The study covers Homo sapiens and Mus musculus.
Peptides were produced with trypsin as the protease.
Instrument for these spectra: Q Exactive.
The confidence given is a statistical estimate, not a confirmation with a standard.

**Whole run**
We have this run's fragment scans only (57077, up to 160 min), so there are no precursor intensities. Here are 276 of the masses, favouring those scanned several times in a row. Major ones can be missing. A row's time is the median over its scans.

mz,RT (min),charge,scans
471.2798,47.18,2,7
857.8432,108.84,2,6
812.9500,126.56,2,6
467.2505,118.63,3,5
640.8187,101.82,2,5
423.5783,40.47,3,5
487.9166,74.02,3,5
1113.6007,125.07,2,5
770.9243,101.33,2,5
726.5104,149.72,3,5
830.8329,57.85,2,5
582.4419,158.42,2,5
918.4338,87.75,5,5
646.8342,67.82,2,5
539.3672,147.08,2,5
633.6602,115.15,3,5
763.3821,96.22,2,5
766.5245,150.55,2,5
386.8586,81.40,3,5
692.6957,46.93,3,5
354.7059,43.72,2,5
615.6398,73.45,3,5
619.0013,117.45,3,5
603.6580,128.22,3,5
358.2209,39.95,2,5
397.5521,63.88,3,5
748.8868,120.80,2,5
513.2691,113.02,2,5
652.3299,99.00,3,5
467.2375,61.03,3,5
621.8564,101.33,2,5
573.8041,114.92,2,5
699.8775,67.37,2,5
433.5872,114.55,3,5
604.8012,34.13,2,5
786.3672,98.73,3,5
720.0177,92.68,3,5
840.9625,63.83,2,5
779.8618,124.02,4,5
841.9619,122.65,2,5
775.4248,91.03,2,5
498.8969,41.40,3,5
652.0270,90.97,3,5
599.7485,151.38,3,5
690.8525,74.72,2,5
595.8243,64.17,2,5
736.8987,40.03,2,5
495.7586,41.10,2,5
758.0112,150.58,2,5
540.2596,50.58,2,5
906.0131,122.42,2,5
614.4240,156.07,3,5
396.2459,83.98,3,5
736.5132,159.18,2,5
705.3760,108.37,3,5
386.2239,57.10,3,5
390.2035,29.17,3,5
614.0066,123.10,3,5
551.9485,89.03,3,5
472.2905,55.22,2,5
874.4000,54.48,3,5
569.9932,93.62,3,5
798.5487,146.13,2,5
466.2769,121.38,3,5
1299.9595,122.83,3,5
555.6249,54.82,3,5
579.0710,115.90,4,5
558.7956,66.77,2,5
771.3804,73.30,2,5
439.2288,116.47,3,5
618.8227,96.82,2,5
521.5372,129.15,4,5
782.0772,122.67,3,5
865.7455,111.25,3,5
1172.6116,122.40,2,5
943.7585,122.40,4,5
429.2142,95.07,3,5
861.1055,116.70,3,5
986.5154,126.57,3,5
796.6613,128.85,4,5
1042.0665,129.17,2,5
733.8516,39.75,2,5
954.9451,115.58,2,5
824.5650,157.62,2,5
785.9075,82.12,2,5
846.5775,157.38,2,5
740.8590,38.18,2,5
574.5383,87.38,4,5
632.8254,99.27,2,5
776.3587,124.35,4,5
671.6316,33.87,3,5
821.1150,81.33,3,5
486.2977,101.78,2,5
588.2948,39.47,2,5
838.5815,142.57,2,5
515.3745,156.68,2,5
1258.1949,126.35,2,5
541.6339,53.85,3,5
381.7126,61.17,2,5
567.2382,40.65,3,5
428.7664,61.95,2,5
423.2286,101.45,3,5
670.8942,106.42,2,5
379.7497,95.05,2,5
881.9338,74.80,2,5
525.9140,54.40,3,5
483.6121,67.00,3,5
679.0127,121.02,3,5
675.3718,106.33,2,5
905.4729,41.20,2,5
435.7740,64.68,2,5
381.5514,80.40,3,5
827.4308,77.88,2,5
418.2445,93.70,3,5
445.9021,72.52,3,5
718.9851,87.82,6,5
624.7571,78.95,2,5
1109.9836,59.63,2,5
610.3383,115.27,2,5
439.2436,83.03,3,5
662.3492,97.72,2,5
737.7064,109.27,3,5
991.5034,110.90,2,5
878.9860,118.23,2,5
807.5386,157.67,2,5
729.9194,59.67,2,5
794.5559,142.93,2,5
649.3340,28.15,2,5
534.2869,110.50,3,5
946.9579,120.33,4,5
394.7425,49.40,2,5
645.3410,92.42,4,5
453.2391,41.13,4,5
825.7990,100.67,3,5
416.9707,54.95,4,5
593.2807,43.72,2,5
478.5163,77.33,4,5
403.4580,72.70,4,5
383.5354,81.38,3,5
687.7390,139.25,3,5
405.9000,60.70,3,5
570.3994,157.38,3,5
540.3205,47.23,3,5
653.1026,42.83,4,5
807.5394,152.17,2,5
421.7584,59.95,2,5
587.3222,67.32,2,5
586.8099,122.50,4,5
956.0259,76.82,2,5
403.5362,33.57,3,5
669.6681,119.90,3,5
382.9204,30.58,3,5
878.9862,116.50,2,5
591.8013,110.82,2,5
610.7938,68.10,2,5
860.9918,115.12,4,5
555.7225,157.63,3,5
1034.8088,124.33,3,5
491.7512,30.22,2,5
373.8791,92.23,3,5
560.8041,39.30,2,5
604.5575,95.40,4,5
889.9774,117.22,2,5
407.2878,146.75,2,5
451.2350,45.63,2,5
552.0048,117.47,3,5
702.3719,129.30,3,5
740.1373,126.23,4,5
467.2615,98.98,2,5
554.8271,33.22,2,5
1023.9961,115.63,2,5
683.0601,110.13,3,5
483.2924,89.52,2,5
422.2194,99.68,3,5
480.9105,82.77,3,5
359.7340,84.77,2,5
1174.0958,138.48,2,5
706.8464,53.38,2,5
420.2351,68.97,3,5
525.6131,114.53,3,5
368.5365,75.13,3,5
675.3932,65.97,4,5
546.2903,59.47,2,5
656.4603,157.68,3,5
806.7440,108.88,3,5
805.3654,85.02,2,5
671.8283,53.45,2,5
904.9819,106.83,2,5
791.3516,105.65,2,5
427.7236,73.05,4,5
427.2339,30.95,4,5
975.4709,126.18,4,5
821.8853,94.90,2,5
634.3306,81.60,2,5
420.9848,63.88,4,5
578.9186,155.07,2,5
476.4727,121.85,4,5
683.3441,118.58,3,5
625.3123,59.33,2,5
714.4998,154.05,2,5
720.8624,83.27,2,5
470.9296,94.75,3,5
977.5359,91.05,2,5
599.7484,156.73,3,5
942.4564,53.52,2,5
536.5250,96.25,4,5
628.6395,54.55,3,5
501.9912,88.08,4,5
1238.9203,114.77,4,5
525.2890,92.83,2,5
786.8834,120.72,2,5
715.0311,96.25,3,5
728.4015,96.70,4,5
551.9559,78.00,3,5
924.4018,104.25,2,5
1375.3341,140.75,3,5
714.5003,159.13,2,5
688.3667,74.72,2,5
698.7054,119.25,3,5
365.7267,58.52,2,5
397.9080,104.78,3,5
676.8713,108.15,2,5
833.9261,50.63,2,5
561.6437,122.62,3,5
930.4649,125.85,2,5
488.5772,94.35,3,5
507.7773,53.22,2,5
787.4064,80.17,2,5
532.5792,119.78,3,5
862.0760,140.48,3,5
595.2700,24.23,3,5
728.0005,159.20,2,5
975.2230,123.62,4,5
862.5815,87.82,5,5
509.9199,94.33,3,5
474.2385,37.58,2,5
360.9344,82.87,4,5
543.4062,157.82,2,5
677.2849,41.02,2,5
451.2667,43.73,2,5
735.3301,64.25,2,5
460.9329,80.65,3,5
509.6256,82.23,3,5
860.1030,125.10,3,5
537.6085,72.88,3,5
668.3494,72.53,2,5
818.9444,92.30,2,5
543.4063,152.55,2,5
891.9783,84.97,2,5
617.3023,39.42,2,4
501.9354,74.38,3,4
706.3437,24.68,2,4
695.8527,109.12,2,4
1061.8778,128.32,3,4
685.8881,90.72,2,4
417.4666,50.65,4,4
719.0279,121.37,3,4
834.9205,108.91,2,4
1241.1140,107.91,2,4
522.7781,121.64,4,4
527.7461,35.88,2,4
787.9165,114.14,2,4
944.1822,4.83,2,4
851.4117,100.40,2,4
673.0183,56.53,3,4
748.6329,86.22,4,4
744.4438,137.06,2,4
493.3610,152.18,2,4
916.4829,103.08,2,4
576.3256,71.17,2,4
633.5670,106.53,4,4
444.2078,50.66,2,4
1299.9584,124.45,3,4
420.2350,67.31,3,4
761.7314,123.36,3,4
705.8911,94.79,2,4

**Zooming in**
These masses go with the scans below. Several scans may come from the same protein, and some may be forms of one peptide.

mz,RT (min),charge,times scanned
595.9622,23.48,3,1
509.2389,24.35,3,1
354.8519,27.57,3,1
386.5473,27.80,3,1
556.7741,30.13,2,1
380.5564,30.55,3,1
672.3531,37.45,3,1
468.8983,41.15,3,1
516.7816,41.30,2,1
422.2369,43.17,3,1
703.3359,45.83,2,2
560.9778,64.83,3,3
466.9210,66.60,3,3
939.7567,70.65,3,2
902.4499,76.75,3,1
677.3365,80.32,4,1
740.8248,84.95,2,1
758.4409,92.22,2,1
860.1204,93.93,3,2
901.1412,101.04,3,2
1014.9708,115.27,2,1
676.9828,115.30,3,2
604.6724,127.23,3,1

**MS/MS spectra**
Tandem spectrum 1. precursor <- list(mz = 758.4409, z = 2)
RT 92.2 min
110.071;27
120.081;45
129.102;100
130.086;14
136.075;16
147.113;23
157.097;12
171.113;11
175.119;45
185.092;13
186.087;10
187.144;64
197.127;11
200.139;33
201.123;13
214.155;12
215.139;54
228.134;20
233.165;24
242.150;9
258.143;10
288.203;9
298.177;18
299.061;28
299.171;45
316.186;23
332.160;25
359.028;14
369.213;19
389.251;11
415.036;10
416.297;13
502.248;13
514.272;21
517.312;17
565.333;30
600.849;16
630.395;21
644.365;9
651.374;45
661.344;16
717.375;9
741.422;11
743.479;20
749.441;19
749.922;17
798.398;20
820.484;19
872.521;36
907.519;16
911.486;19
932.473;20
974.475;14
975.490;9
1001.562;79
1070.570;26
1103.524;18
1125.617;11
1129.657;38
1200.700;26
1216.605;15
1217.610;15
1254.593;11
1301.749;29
Leading candidate: TLTAKEELLQTLR (almost certain, 99%)
Source protein: Cytoplasmic tRNA 2-thiolation protein 2 (CTU2, Q2VPK5)
Peak identities: 175.119 y(1) | 288.203 y(2) | 389.251 y(3) | 517.312 y(4) | 630.395 y(5) | 743.479 y(6) | 872.521 y(7) | 1001.562 y(8) | 1129.657 y(9) | 565.333 y(9)^2+ | 1200.700 y(10) | 600.849 y(10)^2+ | 1301.749 y(11) | 651.374 y(11)^2+ | 215.139 b(2) | 316.186 b(3) | 644.365 b(6) | 197.127 b(2)-H2O | 298.177 b(3)-H2O | 369.213 b(4)-H2O | 187.144 a(2) | 749.441 precursor-H2O^2+ | 749.922 precursor-NH3^2+ | 200.139 internal-AK | 214.155 internal-LQ-CO | 242.150 internal-LQ | 258.143 internal-KE

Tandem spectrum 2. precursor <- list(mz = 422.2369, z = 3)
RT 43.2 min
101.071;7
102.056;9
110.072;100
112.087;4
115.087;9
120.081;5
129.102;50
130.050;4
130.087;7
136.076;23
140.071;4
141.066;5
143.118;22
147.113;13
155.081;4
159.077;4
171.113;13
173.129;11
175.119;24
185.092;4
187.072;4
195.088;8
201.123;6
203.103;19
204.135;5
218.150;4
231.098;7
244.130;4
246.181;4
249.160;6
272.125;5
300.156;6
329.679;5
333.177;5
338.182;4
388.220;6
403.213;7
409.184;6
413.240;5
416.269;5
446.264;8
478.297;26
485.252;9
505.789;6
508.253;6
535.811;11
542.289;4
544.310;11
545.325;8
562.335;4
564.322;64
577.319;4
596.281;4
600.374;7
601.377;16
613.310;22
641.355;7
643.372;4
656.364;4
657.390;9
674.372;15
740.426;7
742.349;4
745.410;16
Leading candidate: HGDVVVVRPMR (almost certain, 99%)
Source protein: Cytoplasmic tRNA 2-thiolation protein 2 (CTU2, Q2VPK5)
Peak identities: 175.119 y(1) | 403.213 y(3) | 478.297 y(8)^2+ | 535.811 y(9)^2+ | 564.322 y(10)^2+ | 195.088 b(2) | 409.184 b(4) | 508.253 b(5) | 542.289 y(4)-NH3 | 641.355 y(5)-NH3 | 740.426 y(6)-NH3 | 272.125 internal-GDV | 413.240 internal-DVVV | 110.072 imm. H | 112.087 imm. R-NH3

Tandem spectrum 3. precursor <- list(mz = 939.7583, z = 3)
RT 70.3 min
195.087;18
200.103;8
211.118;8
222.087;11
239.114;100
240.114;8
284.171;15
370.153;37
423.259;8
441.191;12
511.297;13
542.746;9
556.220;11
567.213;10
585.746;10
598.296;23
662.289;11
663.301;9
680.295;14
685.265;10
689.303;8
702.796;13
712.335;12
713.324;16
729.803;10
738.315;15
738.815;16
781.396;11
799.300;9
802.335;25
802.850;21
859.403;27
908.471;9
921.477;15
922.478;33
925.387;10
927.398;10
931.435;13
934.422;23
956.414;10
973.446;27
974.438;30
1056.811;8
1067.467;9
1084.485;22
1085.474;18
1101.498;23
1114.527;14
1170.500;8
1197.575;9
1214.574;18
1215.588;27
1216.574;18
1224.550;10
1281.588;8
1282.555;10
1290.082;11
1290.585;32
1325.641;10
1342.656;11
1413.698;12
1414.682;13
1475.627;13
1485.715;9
Leading candidate: THMADENKNEYAAQLQNFNGEQHK (almost certain, 99%)
Source protein: Formin-binding protein 1-like (FNBP1L, Q5T0N5)
Peak identities: 284.171 y(2) | 598.296 y(5) | 712.335 y(6) | 859.403 y(7) | 973.446 y(8) | 1101.498 y(9) | 1214.574 y(10) | 1342.656 y(11) | 1413.698 y(12) | 1224.550 y(21)^2+ | 1290.082 y(22)^2+ | 239.114 b(2) | 370.153 b(3) | 441.191 b(4) | 556.220 b(5) | 685.265 b(6) | 799.300 b(7) | 927.398 b(8) | 1170.500 b(10) | 585.746 b(10)^2+ | 702.796 b(12)^2+ | 1475.627 b(13) | 738.315 b(13)^2+ | 802.335 b(14)^2+ | 956.414 y(8)-NH3 | 1084.485 y(9)-NH3 | 542.746 y(9)-NH3^2+ | 1197.575 y(10)-NH3 | 1325.641 y(11)-NH3 | 1281.588 y(22)-NH3^2+ | 729.803 b(13)-NH3^2+ | 211.118 a(2) | 200.103 internal-AQ | 738.815 b(13)^2+ 13C | 1290.585 y(22)^2+ 13C

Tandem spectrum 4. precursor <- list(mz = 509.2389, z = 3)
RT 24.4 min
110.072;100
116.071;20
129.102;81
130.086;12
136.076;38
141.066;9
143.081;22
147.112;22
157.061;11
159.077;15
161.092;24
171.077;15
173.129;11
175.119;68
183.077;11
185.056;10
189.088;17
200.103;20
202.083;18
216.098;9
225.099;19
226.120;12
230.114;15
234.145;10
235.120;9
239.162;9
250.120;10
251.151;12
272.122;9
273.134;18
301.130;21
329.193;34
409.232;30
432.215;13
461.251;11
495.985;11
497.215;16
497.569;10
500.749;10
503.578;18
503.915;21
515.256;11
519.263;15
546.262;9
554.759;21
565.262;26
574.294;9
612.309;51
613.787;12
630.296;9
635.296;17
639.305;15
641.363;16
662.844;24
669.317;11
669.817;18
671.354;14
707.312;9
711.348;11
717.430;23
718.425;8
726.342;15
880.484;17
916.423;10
Leading candidate: STTQASSHNPGEPGR (almost certain, 99%)
Source protein: Specifically androgen-regulated gene protein (SARG, Q9BW04)
Peak identities: 175.119 y(1) | 329.193 y(3) | 515.256 y(5) | 612.309 y(6) | 726.342 y(7) | 432.215 y(8)^2+ | 554.759 y(11)^2+ | 669.317 y(13)^2+ | 189.088 b(2) | 171.077 b(2)-H2O | 272.122 b(3)-H2O | 497.215 b(10)-H2O^2+ | 161.092 a(2) | 110.072 imm. H | 669.817 y(13)^2+ 13C

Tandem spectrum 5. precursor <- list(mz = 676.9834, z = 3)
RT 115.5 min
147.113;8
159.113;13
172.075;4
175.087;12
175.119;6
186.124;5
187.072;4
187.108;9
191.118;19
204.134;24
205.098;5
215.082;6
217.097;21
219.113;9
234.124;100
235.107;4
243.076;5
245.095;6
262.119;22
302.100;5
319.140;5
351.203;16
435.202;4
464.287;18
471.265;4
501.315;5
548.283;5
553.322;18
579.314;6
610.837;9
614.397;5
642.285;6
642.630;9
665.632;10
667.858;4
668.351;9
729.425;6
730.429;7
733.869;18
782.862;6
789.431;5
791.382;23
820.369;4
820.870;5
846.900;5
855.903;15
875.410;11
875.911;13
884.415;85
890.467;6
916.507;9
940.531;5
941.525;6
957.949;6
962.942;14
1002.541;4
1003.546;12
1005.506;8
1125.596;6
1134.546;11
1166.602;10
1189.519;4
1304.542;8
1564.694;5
Leading candidate: NFGEDMDDERLKDLFGK (almost certain, 99%)
Source protein: Polyadenylate-binding protein 1 (PABPC1, P11940) (or a close relative)
Peak identities: 147.113 y(1) | 204.134 y(2) | 351.203 y(3) | 464.287 y(4) | 579.314 y(5) | 553.322 y(9)^2+ | 610.837 y(10)^2+ | 668.351 y(11)^2+ | 733.869 y(12)^2+ | 791.382 y(13)^2+ | 855.903 y(14)^2+ | 884.415 y(15)^2+ | 957.949 y(16)^2+ | 262.119 b(2) | 319.140 b(3) | 186.124 y(2)-H2O | 187.108 y(2)-NH3 | 782.862 y(13)-NH3^2+ | 846.900 y(14)-H2O^2+ | 875.410 y(15)-H2O^2+ | 245.095 b(2)-NH3 | 234.124 a(2) | 187.072 internal-GE | 205.098 internal-FG | 302.100 internal-GED | 875.911 y(15)-H2O^2+ 13C
Probable second peptide in the scan: SVYSWDIVVQR [z=2] - 175.119 y(1) | 501.315 y(4) | 614.397 y(5) | 729.425 y(6) | 1002.541 y(8)

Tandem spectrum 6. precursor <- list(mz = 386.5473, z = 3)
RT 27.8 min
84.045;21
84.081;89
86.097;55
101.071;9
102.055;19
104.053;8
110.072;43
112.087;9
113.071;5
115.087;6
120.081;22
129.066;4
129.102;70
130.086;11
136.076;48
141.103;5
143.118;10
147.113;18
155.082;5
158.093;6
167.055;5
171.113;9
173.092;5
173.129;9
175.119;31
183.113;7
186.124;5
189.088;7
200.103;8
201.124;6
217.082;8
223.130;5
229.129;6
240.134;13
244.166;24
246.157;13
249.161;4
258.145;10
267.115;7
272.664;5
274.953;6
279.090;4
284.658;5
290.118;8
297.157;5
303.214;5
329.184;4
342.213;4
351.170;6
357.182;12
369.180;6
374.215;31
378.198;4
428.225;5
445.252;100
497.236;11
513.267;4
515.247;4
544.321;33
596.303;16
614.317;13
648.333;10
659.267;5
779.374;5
Leading candidate: EKEAGVVAQAR (almost certain, 99%)
Source protein: NAD-capped RNA hydrolase NUDT12 (NUDT12, Q9BQG2)
Peak identities: 175.119 y(1) | 246.157 y(2) | 374.215 y(3) | 445.252 y(4) | 223.130 y(4)^2+ | 544.321 y(5) | 272.664 y(5)^2+ | 258.145 b(2) | 515.247 b(5) | 614.317 b(6) | 158.093 y(1)-NH3 | 229.129 y(2)-NH3 | 428.225 y(4)-NH3 | 240.134 b(2)-H2O | 369.180 b(3)-H2O | 497.236 b(5)-H2O | 596.303 b(6)-H2O | 102.055 a(1) | 329.184 internal-KEA | 84.045 imm. E-H2O | 84.081 imm. K-NH3 | 101.071 imm. Q | 112.087 imm. R-NH3

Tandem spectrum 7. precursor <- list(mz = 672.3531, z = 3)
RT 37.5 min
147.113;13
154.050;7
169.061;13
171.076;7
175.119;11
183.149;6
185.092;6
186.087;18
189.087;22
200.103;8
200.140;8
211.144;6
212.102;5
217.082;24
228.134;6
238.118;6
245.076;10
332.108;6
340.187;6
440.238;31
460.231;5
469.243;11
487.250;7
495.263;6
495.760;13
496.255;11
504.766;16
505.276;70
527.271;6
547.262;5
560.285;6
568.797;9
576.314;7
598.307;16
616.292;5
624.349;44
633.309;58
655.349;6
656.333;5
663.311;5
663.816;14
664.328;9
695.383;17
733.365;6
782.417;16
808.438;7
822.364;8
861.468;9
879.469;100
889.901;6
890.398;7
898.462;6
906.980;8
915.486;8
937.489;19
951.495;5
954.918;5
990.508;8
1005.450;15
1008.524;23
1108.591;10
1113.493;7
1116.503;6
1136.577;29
Leading candidate: GQQQRPLEAQPSAPGHSVK (almost certain, 99%)
Source protein: Myocardin-related transcription factor B (MRTFB, Q9ULH7)
Peak identities: 147.113 y(1) | 624.349 y(6) | 695.383 y(7) | 782.417 y(8) | 879.469 y(9) | 440.238 y(9)^2+ | 915.486 y(17)^2+ | 186.087 b(2) | 598.307 b(5) | 808.438 b(7) | 937.489 b(8) | 469.243 b(8)^2+ | 1008.524 b(9) | 504.766 b(9)^2+ | 1136.577 b(10) | 568.797 b(10)^2+ | 861.468 y(9)-H2O | 495.263 y(10)-H2O^2+ | 906.980 y(17)-NH3^2+ | 169.061 b(2)-NH3 | 990.508 b(9)-H2O | 495.760 b(9)-H2O^2+ | 496.255 b(9)-NH3^2+ | 560.285 b(10)-NH3^2+ | 1108.591 a(10) | 183.149 internal-PL-CO | 185.092 internal-PS | 200.103 internal-AQ | 211.144 internal-PL | 340.187 internal-PLE | 547.262 internal-PSAPGH

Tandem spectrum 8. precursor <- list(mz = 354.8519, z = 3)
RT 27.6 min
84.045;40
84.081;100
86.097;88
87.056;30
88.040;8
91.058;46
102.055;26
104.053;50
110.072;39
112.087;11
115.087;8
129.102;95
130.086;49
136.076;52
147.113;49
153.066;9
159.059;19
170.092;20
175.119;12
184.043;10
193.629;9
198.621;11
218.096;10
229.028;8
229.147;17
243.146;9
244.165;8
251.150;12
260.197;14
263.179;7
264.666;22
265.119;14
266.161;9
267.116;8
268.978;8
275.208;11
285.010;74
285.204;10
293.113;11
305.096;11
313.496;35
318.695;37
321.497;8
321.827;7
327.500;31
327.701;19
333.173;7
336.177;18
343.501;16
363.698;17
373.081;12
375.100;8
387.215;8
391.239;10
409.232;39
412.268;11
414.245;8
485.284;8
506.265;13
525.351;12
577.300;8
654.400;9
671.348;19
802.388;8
Leading candidate: NMYELHKK (almost certain, 99%)
Source protein: Eukaryotic translation initiation factor 3 subunit F (EIF3F, O00303)
Peak identities: 147.113 y(1) | 275.208 y(2) | 412.268 y(3) | 525.351 y(4) | 263.179 y(4)^2+ | 654.400 y(5) | 327.701 y(5)^2+ | 409.232 y(6)^2+ | 129.102 y(1)-H2O | 130.086 y(1)-NH3 | 318.695 y(5)-H2O^2+ | 87.056 a(1) | 218.096 a(2) | 84.045 imm. E-H2O | 84.081 imm. K-NH3 | 86.097 imm. L/I | 102.055 imm. E | 104.053 imm. M | 110.072 imm. H | 136.076 imm. Y
Probable second peptide in the scan: RKEAADMLK [z=3] - 260.197 y(2) | 285.204 b(2) | 391.239 y(3) | 414.245 b(3) | 485.284 b(4) | 506.265 y(4) | 577.300 y(5) | 671.348 b(6) | 802.388 b(7)

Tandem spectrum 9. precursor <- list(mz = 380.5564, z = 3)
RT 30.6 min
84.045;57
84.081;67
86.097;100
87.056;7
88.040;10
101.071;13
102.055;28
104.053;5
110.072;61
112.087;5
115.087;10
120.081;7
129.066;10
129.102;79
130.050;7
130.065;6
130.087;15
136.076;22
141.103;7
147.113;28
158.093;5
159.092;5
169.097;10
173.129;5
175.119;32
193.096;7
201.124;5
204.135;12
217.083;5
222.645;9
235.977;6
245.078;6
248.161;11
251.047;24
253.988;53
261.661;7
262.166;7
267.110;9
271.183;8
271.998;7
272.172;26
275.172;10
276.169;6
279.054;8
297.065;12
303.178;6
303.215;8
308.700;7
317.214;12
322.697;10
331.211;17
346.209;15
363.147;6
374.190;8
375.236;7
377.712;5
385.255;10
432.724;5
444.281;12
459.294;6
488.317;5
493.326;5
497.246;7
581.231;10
Leading candidate: KFGYGVLVTR (about even, 45%) or SGLKHELVTR (less likely, 15%) or TVDKKHNLGK (less likely, 10%) or other (less likely, 30%)
Peak identities for the first candidate: 175.119 y(1) | 375.236 y(3) | 488.317 y(4) | 276.169 b(2) | 158.093 y(1)-NH3 | 84.081 imm. K-NH3 | 86.097 imm. L/I | 112.087 imm. R-NH3 | 120.081 imm. F | 136.076 imm. Y

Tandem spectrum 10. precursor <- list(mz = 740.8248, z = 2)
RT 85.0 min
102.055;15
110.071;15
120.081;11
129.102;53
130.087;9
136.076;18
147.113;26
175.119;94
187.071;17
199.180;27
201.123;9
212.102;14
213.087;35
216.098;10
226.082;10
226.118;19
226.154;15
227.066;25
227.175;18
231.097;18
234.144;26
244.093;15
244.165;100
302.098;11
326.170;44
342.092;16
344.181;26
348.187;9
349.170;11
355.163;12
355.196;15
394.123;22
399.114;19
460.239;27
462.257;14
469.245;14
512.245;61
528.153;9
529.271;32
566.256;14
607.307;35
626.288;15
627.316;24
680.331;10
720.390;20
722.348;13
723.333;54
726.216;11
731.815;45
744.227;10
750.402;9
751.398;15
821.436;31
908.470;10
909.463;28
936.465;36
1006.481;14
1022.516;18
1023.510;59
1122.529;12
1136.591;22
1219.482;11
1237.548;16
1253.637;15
Leading candidate: QDDGEDTLFSEPK (almost certain, 99%)
Source protein: Uncharacterized protein C1orf198 (C1orf198, Q9H425)
Peak identities: 147.113 y(1) | 244.165 y(2) | 460.239 y(4) | 607.307 y(5) | 720.390 y(6) | 821.436 y(7) | 936.465 y(8) | 1122.529 y(10) | 1237.548 y(11) | 244.093 b(2) | 129.102 y(1)-H2O | 130.087 y(1)-NH3 | 226.154 y(2)-H2O | 355.196 y(3)-H2O | 226.082 b(2)-H2O | 227.066 b(2)-NH3 | 342.092 b(3)-NH3 | 399.114 b(4)-NH3 | 528.153 b(5)-NH3 | 744.227 b(7)-NH3 | 1219.482 b(11)-H2O | 216.098 a(2) | 731.815 precursor-H2O^2+ | 302.098 internal-DGE | 102.055 imm. E | 120.081 imm. F
Probable second peptide in the scan: ETLLNSATTSLNSK [z=2] - 231.097 b(2) | 234.144 y(2) | 344.181 b(3) | 348.187 y(3) | 750.402 y(7) | 908.470 y(9)

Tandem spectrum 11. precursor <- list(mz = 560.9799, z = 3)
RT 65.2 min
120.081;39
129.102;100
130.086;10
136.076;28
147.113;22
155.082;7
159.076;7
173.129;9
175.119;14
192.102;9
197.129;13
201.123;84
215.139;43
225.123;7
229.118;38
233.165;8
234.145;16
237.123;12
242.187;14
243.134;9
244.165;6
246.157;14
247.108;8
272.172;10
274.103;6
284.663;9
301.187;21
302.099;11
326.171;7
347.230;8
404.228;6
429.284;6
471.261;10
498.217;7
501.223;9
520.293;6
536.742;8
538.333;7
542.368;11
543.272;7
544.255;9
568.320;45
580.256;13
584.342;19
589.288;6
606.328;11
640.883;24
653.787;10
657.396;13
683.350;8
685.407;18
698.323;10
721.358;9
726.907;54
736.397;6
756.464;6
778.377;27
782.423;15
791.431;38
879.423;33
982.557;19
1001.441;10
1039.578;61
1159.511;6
Leading candidate: no peptide assigned

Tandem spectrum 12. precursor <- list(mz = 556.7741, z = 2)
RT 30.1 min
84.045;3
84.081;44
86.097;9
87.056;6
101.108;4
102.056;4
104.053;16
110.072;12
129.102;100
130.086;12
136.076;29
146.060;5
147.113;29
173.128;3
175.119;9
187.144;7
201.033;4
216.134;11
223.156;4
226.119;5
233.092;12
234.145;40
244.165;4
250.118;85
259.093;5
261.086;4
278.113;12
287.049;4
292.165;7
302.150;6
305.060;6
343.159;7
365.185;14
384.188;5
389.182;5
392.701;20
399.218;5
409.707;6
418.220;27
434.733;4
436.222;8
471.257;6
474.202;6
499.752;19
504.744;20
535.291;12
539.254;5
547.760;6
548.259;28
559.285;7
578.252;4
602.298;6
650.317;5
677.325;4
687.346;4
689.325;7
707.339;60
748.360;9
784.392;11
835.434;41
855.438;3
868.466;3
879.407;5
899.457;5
Leading candidate: NYKGDVAMSK (almost certain, 99%)
Source protein: AP-1 complex subunit mu-2 (AP1M2, Q9Y6Q5)
Peak identities: 147.113 y(1) | 234.145 y(2) | 365.185 y(3) | 436.222 y(4) | 535.291 y(5) | 650.317 y(6) | 707.339 y(7) | 835.434 y(8) | 418.220 y(8)^2+ | 499.752 y(9)^2+ | 278.113 b(2) | 578.252 b(5) | 677.325 b(6) | 748.360 b(7) | 879.407 b(8) | 129.102 y(1)-H2O | 130.086 y(1)-NH3 | 216.134 y(2)-H2O | 689.325 y(7)-H2O | 409.707 y(8)-NH3^2+ | 261.086 b(2)-NH3 | 389.182 b(3)-NH3 | 87.056 a(1) | 250.118 a(2) | 548.259 precursor-NH3^2+ | 292.165 internal-YK | 302.150 internal-VAM | 343.159 internal-GDVA | 84.081 imm. K-NH3 | 101.108 imm. K | 104.053 imm. M | 136.076 imm. Y

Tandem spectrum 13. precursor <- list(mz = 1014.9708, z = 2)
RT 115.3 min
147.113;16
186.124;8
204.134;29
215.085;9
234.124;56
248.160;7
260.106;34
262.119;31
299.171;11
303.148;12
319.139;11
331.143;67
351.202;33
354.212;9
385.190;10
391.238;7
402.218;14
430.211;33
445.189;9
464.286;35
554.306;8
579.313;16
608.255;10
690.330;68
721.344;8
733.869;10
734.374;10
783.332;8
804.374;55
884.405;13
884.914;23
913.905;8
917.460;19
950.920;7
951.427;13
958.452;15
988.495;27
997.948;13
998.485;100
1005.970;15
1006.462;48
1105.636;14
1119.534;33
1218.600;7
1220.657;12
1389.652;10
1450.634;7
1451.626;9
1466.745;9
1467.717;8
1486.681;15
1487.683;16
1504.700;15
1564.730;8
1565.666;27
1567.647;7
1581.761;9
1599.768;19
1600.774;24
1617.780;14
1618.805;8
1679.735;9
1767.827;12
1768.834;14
Same neutral mass as scan 5, in a different charge state and at about the same time. Recurring here: that scan's b(3), y(1), y(2), y(3), y(4), y(5), y(12)^2+ and y(15)^2+.
Leading candidate: NFGEDMDDERLKDLFGK (almost certain, 99%)
Source protein: Polyadenylate-binding protein 1 (PABPC1, P11940) (or a close relative)
Peak identities: 147.113 y(1) | 204.134 y(2) | 351.202 y(3) | 464.286 y(4) | 579.313 y(5) | 1105.636 y(9) | 1220.657 y(10) | 1466.745 y(12) | 733.869 y(12)^2+ | 1581.761 y(13) | 1767.827 y(15) | 884.405 y(15)^2+ | 262.119 b(2) | 319.139 b(3) | 1450.634 b(12) | 1565.666 b(13) | 783.332 b(13)^2+ | 186.124 y(2)-H2O | 1564.730 y(13)-NH3 | 234.124 a(2) | 1005.970 precursor-H2O^2+ | 1006.462 precursor-NH3^2+ | 734.374 y(12)^2+ 13C | 884.914 y(15)^2+ 13C | 1451.626 b(12) 13C | 1768.834 y(15) 13C

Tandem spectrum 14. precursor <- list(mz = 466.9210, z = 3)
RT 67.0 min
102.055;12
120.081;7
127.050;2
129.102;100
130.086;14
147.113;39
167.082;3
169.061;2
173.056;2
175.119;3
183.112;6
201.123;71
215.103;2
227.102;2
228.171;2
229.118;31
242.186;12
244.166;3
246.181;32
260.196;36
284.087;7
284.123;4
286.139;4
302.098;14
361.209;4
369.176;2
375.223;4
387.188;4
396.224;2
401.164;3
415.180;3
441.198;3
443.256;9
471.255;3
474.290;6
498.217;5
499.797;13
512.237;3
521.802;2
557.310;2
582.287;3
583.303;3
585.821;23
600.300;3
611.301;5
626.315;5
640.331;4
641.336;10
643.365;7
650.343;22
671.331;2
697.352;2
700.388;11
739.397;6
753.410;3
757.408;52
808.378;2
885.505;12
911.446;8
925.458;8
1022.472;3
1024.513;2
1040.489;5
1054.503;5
Leading candidate: no reliable match

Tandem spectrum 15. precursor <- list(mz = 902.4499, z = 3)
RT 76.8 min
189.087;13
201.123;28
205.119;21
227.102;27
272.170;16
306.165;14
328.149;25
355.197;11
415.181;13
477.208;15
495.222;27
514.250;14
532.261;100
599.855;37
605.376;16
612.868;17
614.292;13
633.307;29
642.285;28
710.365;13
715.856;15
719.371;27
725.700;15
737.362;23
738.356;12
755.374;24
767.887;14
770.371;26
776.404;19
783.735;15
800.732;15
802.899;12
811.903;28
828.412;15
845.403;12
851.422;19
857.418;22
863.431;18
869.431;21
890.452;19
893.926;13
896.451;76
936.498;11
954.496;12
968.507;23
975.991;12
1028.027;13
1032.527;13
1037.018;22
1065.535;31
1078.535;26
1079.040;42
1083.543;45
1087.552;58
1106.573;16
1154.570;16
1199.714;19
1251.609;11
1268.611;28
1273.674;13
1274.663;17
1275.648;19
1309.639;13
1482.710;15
Leading candidate: EVEHFLKAEPEKNGEVVHTPETSV (almost certain, 99%)
Source protein: Monocarboxylate transporter 4 (SLC16A3, O15427)
Peak identities: 205.119 y(2) | 306.165 y(3) | 532.261 y(5) | 633.307 y(6) | 770.371 y(7) | 869.431 y(8) | 968.507 y(9) | 1154.570 y(11) | 1268.611 y(12) | 811.903 y(15)^2+ | 975.991 y(18)^2+ | 1032.527 y(19)^2+ | 495.222 b(4) | 642.285 b(5) | 755.374 b(6) | 954.496 b(8) | 1083.543 b(9) | 1309.639 b(11) | 719.371 b(12)^2+ | 776.404 b(13)^2+ | 1037.018 b(18)^2+ | 1087.552 b(19)^2+ | 514.250 y(5)-H2O | 851.422 y(8)-H2O | 802.899 y(15)-H2O^2+ | 477.208 b(4)-H2O | 737.362 b(6)-H2O | 936.498 b(8)-H2O | 1065.535 b(9)-H2O | 710.365 b(12)-H2O^2+ | 767.887 b(13)-NH3^2+ | 1028.027 b(18)-H2O^2+ | 1078.535 b(19)-H2O^2+ | 1079.040 b(19)-NH3^2+ | 201.123 a(2) | 614.292 a(5) | 896.451 precursor-H2O^3+ | 189.087 internal-TS | 227.102 internal-EP | 328.149 internal-TPE | 355.197 internal-PEK | 415.181 internal-PETS

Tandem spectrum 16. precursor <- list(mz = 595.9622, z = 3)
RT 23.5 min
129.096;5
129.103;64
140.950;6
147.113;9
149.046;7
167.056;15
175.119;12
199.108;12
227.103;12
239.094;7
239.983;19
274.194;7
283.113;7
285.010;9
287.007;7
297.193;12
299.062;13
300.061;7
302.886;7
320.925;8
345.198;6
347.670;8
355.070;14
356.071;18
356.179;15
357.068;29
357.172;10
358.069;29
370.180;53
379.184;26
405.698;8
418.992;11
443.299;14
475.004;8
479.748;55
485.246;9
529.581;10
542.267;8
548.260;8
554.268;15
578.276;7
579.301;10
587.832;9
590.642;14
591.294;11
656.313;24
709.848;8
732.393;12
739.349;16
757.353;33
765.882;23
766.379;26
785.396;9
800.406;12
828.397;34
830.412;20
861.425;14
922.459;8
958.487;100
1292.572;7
Leading candidate: RVNN[Deamidated]GNTAPEDSSPAKK (highly likely, 85%) or RVN[Deamidated]NGNTAPEDSSPAKK (less likely, 15%)
Source protein: Poly [ADP-ribose] polymerase 2 (PARP2, Q9UGN5)
Peak identities for the first candidate: 147.113 y(1) | 443.299 y(4) | 732.393 y(7) | 861.425 y(8) | 958.487 y(9) | 479.748 y(9)^2+ | 485.246 b(4) | 542.267 b(5) | 656.313 b(6) | 757.353 b(7) | 379.184 b(7)^2+ | 828.397 b(8) | 129.103 y(1)-H2O | 739.349 b(7)-H2O | 370.180 b(7)-H2O^2+ | 405.698 b(8)-H2O^2+ | 800.406 a(8) | 199.108 internal-PE-CO | 227.103 internal-PE | 297.193 internal-PAK

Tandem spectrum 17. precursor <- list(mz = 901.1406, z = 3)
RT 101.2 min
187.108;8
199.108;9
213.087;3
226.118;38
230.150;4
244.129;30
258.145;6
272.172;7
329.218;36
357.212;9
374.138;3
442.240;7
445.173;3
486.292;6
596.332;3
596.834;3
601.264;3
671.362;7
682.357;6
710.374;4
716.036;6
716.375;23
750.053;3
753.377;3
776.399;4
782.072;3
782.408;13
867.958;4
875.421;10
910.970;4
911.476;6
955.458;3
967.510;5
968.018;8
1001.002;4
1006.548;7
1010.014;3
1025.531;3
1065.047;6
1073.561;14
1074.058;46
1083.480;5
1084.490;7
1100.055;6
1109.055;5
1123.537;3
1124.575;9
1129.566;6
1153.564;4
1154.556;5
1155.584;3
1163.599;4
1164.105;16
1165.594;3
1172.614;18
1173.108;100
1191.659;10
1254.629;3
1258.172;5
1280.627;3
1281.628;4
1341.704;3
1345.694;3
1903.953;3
Leading candidate: VSGLPTPDLSWQ[Deamidated]LDGKPVRPDSAHK (highly likely, 90%)
Source protein: Palladin (PALLD, Q8WX93)
Peak identities: 442.240 y(4) | 1006.548 y(9) | 1191.659 y(11) | 596.332 y(11)^2+ | 867.958 y(15)^2+ | 911.476 y(16)^2+ | 968.018 y(17)^2+ | 1025.531 y(18)^2+ | 1074.058 y(19)^2+ | 1124.575 y(20)^2+ | 1173.108 y(21)^2+ | 1258.172 y(23)^2+ | 187.108 b(2) | 244.129 b(3) | 357.212 b(4) | 967.510 b(10) | 1065.047 y(19)-H2O^2+ | 1164.105 y(21)-H2O^2+ | 226.118 b(3)-H2O | 1165.594 b(22)-NH3^2+ | 329.218 a(4) | 199.108 internal-PT | 213.087 internal-PD | 258.145 internal-SGL | 596.834 y(11)^2+ 13C

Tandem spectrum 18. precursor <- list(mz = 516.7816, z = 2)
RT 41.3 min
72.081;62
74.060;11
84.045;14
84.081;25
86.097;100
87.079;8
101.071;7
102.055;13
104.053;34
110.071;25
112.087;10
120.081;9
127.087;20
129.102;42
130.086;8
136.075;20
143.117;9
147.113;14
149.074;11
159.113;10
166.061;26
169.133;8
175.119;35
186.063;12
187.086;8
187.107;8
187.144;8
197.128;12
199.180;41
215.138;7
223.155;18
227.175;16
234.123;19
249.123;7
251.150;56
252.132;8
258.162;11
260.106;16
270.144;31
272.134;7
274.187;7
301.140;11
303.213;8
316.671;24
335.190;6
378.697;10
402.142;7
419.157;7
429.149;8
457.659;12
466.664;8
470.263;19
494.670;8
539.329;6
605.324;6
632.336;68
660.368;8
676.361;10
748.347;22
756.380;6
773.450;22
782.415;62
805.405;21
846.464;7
Leading candidate: MQLEVEKR (highly likely, 90%)
Source protein: Myocardin-related transcription factor B (MRTFB, Q9ULH7)
Peak identities: 175.119 y(1) | 303.213 y(2) | 660.368 y(5) | 773.450 y(6) | 260.106 b(2) | 470.263 internal-QLEV | 72.081 imm. V | 84.045 imm. E-H2O | 84.081 imm. K-NH3 | 86.097 imm. L/I | 101.071 imm. Q | 102.055 imm. E | 104.053 imm. M | 112.087 imm. R-NH3
Probable second peptide in the scan: LLEAAAQSTK [z=2] - 147.113 y(1) | 227.175 b(2) | 335.190 y(3) | 605.324 y(6) | 676.361 y(7) | 805.405 y(8)

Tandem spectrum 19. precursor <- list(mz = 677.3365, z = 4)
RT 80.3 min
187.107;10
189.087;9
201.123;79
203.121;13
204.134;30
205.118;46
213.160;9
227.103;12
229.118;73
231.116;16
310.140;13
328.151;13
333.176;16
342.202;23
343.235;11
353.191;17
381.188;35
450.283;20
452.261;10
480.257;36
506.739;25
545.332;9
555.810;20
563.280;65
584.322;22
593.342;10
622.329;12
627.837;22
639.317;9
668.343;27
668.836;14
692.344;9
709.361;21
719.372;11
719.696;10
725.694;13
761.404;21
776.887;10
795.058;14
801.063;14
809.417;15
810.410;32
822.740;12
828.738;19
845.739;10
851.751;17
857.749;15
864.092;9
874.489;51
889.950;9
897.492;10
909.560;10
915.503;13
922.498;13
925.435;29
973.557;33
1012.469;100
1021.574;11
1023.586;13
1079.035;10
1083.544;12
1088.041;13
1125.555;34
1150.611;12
Leading candidate: unassigned

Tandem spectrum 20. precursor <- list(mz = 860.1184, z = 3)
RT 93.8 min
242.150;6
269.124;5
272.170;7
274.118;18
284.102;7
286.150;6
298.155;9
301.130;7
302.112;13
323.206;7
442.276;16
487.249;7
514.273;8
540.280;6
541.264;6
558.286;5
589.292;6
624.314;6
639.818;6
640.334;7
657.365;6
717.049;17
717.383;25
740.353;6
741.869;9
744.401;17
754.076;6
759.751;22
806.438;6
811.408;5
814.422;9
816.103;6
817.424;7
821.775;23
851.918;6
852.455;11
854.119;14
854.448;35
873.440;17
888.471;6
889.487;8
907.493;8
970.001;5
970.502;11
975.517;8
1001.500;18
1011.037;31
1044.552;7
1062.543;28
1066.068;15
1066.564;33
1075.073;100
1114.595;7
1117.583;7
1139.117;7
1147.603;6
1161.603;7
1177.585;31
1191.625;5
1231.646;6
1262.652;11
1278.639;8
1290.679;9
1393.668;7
Leading candidate: ANSALTPPKPESGLTLQESNTPGLR (highly likely, 90%)
Source protein: Specifically androgen-regulated gene protein (SARG, Q9BW04)
Peak identities: 442.276 y(4) | 272.170 y(5)^2+ | 657.365 y(6) | 744.401 y(7) | 873.440 y(8) | 1001.500 y(9) | 1114.595 y(10) | 1011.037 y(19)^2+ | 558.286 b(6) | 1117.583 b(22)^2+ | 640.334 y(6)-NH3 | 540.280 b(6)-H2O | 541.264 b(6)-NH3 | 854.119 precursor-H2O^3+ | 854.448 precursor-NH3^3+ | 323.206 internal-PPK
Probable second peptide in the scan: VDIDTPDIDIHGPEGK [z=2] - 487.249 y(5) | 624.314 y(6) | 1177.585 y(11) | 1278.639 y(12) | 1393.668 y(13)

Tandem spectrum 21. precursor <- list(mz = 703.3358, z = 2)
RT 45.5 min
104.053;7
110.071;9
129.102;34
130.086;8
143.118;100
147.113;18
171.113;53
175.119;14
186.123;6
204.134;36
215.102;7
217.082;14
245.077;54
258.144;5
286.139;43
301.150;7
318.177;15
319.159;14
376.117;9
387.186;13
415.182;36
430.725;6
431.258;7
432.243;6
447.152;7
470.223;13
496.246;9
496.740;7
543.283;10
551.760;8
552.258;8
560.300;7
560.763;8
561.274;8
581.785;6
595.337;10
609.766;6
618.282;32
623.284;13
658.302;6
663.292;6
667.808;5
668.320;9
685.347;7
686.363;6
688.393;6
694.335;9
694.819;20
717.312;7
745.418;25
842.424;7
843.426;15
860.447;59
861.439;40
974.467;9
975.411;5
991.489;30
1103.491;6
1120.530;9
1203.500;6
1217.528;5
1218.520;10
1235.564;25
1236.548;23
Leading candidate: AVDEMN[Deamidated]GKELNGK (almost certain, 99%)
Source protein: Polyadenylate-binding protein 1 (PABPC1, P11940) (or a close relative)
Peak identities: 147.113 y(1) | 204.134 y(2) | 318.177 y(3) | 431.258 y(4) | 560.300 y(5) | 688.393 y(6) | 745.418 y(7) | 860.447 y(8) | 430.725 y(8)^2+ | 991.489 y(9) | 496.246 y(9)^2+ | 1120.530 y(10) | 560.763 y(10)^2+ | 1235.564 y(11) | 618.282 y(11)^2+ | 667.808 y(12)^2+ | 171.113 b(2) | 286.139 b(3) | 415.182 b(4) | 975.411 b(9) | 129.102 y(1)-H2O | 130.086 y(1)-NH3 | 186.123 y(2)-H2O | 301.150 y(3)-NH3 | 543.283 y(5)-NH3 | 843.426 y(8)-NH3 | 974.467 y(9)-NH3 | 1103.491 y(10)-NH3 | 551.760 y(10)-H2O^2+ | 552.258 y(10)-NH3^2+ | 1218.520 y(11)-NH3 | 609.766 y(11)-NH3^2+ | 143.118 a(2) | 258.144 a(3) | 387.186 a(4) | 694.335 precursor-H2O^2+ | 694.819 precursor-NH3^2+ | 215.102 internal-VD | 217.082 internal-DE-CO | 245.077 internal-DE | 376.117 internal-DEM | 104.053 imm. M

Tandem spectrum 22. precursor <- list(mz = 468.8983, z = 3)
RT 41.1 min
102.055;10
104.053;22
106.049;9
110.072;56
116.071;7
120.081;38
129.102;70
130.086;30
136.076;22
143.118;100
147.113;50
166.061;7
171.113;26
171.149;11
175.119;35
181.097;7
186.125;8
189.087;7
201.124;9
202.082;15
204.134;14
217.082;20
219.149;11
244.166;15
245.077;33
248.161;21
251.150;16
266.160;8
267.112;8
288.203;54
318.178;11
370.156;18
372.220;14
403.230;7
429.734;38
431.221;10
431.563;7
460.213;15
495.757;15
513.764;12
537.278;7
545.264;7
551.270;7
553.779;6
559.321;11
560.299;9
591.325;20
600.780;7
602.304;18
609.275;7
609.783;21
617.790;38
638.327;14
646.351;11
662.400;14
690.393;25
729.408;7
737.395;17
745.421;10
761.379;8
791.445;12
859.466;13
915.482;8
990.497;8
Compared with scan 21, the neutral mass is about 0.98 Da lighter. The peaks in common include that scan's b(2), y(1), y(2), y(3), y(5) and y(7). Shifted by that mass, divided by the ion's charge: scan 21's y(8) to 859.466, y(9) to 990.497, y(9)^2+ to 495.757, y(11)^2+ to 617.790.
Leading candidate: AVDEMNGKELNGK (almost certain, 99%)
Source protein: Polyadenylate-binding protein 1 (PABPC1, P11940) (or a close relative)
Peak identities: 147.113 y(1) | 204.134 y(2) | 318.178 y(3) | 560.299 y(5) | 745.421 y(7) | 859.466 y(8) | 990.497 y(9) | 495.757 y(9)^2+ | 617.790 y(11)^2+ | 171.113 b(2) | 129.102 y(1)-H2O | 130.086 y(1)-NH3 | 186.125 y(2)-H2O | 551.270 y(10)-H2O^2+ | 609.275 y(11)-NH3^2+ | 143.118 a(2) | 102.055 imm. E | 104.053 imm. M

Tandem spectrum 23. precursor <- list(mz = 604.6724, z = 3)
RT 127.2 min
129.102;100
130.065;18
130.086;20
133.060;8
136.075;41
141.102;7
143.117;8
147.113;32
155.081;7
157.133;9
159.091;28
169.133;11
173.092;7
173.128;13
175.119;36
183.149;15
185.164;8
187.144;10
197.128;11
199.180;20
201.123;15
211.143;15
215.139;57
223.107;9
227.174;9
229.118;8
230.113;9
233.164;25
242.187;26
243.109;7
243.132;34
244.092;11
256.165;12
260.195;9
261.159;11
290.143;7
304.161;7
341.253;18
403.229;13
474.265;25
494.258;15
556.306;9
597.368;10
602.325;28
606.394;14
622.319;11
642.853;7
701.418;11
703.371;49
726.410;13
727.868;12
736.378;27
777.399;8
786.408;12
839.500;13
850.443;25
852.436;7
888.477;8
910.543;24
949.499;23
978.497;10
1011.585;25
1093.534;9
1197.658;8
Leading candidate: LKVPPAIN[Deamidated]QFTQALDR (almost certain, 98%)
Source protein: Large ribosomal subunit protein eL8 (RPL7A, P62424)
Peak identities: 175.119 y(1) | 290.143 y(2) | 403.229 y(3) | 474.265 y(4) | 602.325 y(5) | 703.371 y(6) | 850.443 y(7) | 978.497 y(8) | 1093.534 y(9) | 736.378 y(13)^2+ | 242.187 b(2) | 341.253 b(3) | 606.394 b(6) | 727.868 y(13)-NH3^2+ | 777.399 y(14)-NH3^2+ | 211.143 b(4)-NH3^2+ | 494.258 internal-PPAIN[Deamidated] | 622.319 internal-PPAIN[Deamidated]Q

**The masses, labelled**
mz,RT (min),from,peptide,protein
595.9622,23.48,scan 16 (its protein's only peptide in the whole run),RVNN[Deamidated]GNTAPEDSSPAKK (site uncertain),PARP2 (rests on one peptide)
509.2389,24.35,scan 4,STTQASSHNPGEPGR,SARG
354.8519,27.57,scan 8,NMYELHKK,EIF3F
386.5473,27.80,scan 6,EKEAGVVAQAR,NUDT12
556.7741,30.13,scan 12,NYKGDVAMSK,AP1M2
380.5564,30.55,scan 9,KFGYGVLVTR (only a guess),-
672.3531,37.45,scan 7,GQQQRPLEAQPSAPGHSVK,MRTFB
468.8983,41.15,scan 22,AVDEMNGKELNGK,PABPC1 (or a close relative)
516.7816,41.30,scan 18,MQLEVEKR,MRTFB
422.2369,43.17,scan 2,HGDVVVVRPMR,CTU2
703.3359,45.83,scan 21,AVDEMN[Deamidated]GKELNGK,PABPC1 (or a close relative)
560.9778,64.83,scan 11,unknown,-
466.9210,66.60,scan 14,unknown,-
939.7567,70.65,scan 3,THMADENKNEYAAQLQNFNGEQHK,FNBP1L
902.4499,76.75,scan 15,EVEHFLKAEPEKNGEVVHTPETSV,SLC16A3
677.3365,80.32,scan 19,unknown,-
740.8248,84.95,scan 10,QDDGEDTLFSEPK,C1orf198
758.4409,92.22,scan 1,TLTAKEELLQTLR,CTU2
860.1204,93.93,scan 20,ANSALTPPKPESGLTLQESNTPGLR,SARG
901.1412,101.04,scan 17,VSGLPTPDLSWQ[Deamidated]LDGKPVRPDSAHK,PALLD
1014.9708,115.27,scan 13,NFGEDMDDERLKDLFGK,PABPC1 (or a close relative)
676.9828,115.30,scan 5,NFGEDMDDERLKDLFGK,PABPC1 (or a close relative)
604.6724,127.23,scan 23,LKVPPAIN[Deamidated]QFTQALDR,RPL7A

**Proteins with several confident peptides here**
- Scans 1 and 2: 2 peptides of Cytoplasmic tRNA 2-thiolation protein 2 (CTU2, Q2VPK5). These scans cover residues 234-246 and 298-308 of its 515 residues.
- Scans 4 and 20: 2 peptides of Specifically androgen-regulated gene protein (SARG, Q9BW04). These scans cover residues 149-163 and 451-475 of its 601 residues.
- Scans 5, 13, 21 and 22: 2 peptides of Polyadenylate-binding protein 1 (PABPC1, P11940). These scans cover residues 197-213 and 247-259 of its 636 residues. Each could also come from a close relative.
- Scans 7 and 18: 2 peptides of Myocardin-related transcription factor B (MRTFB, Q9ULH7). These scans cover residues 589-615 of its 1088 residues.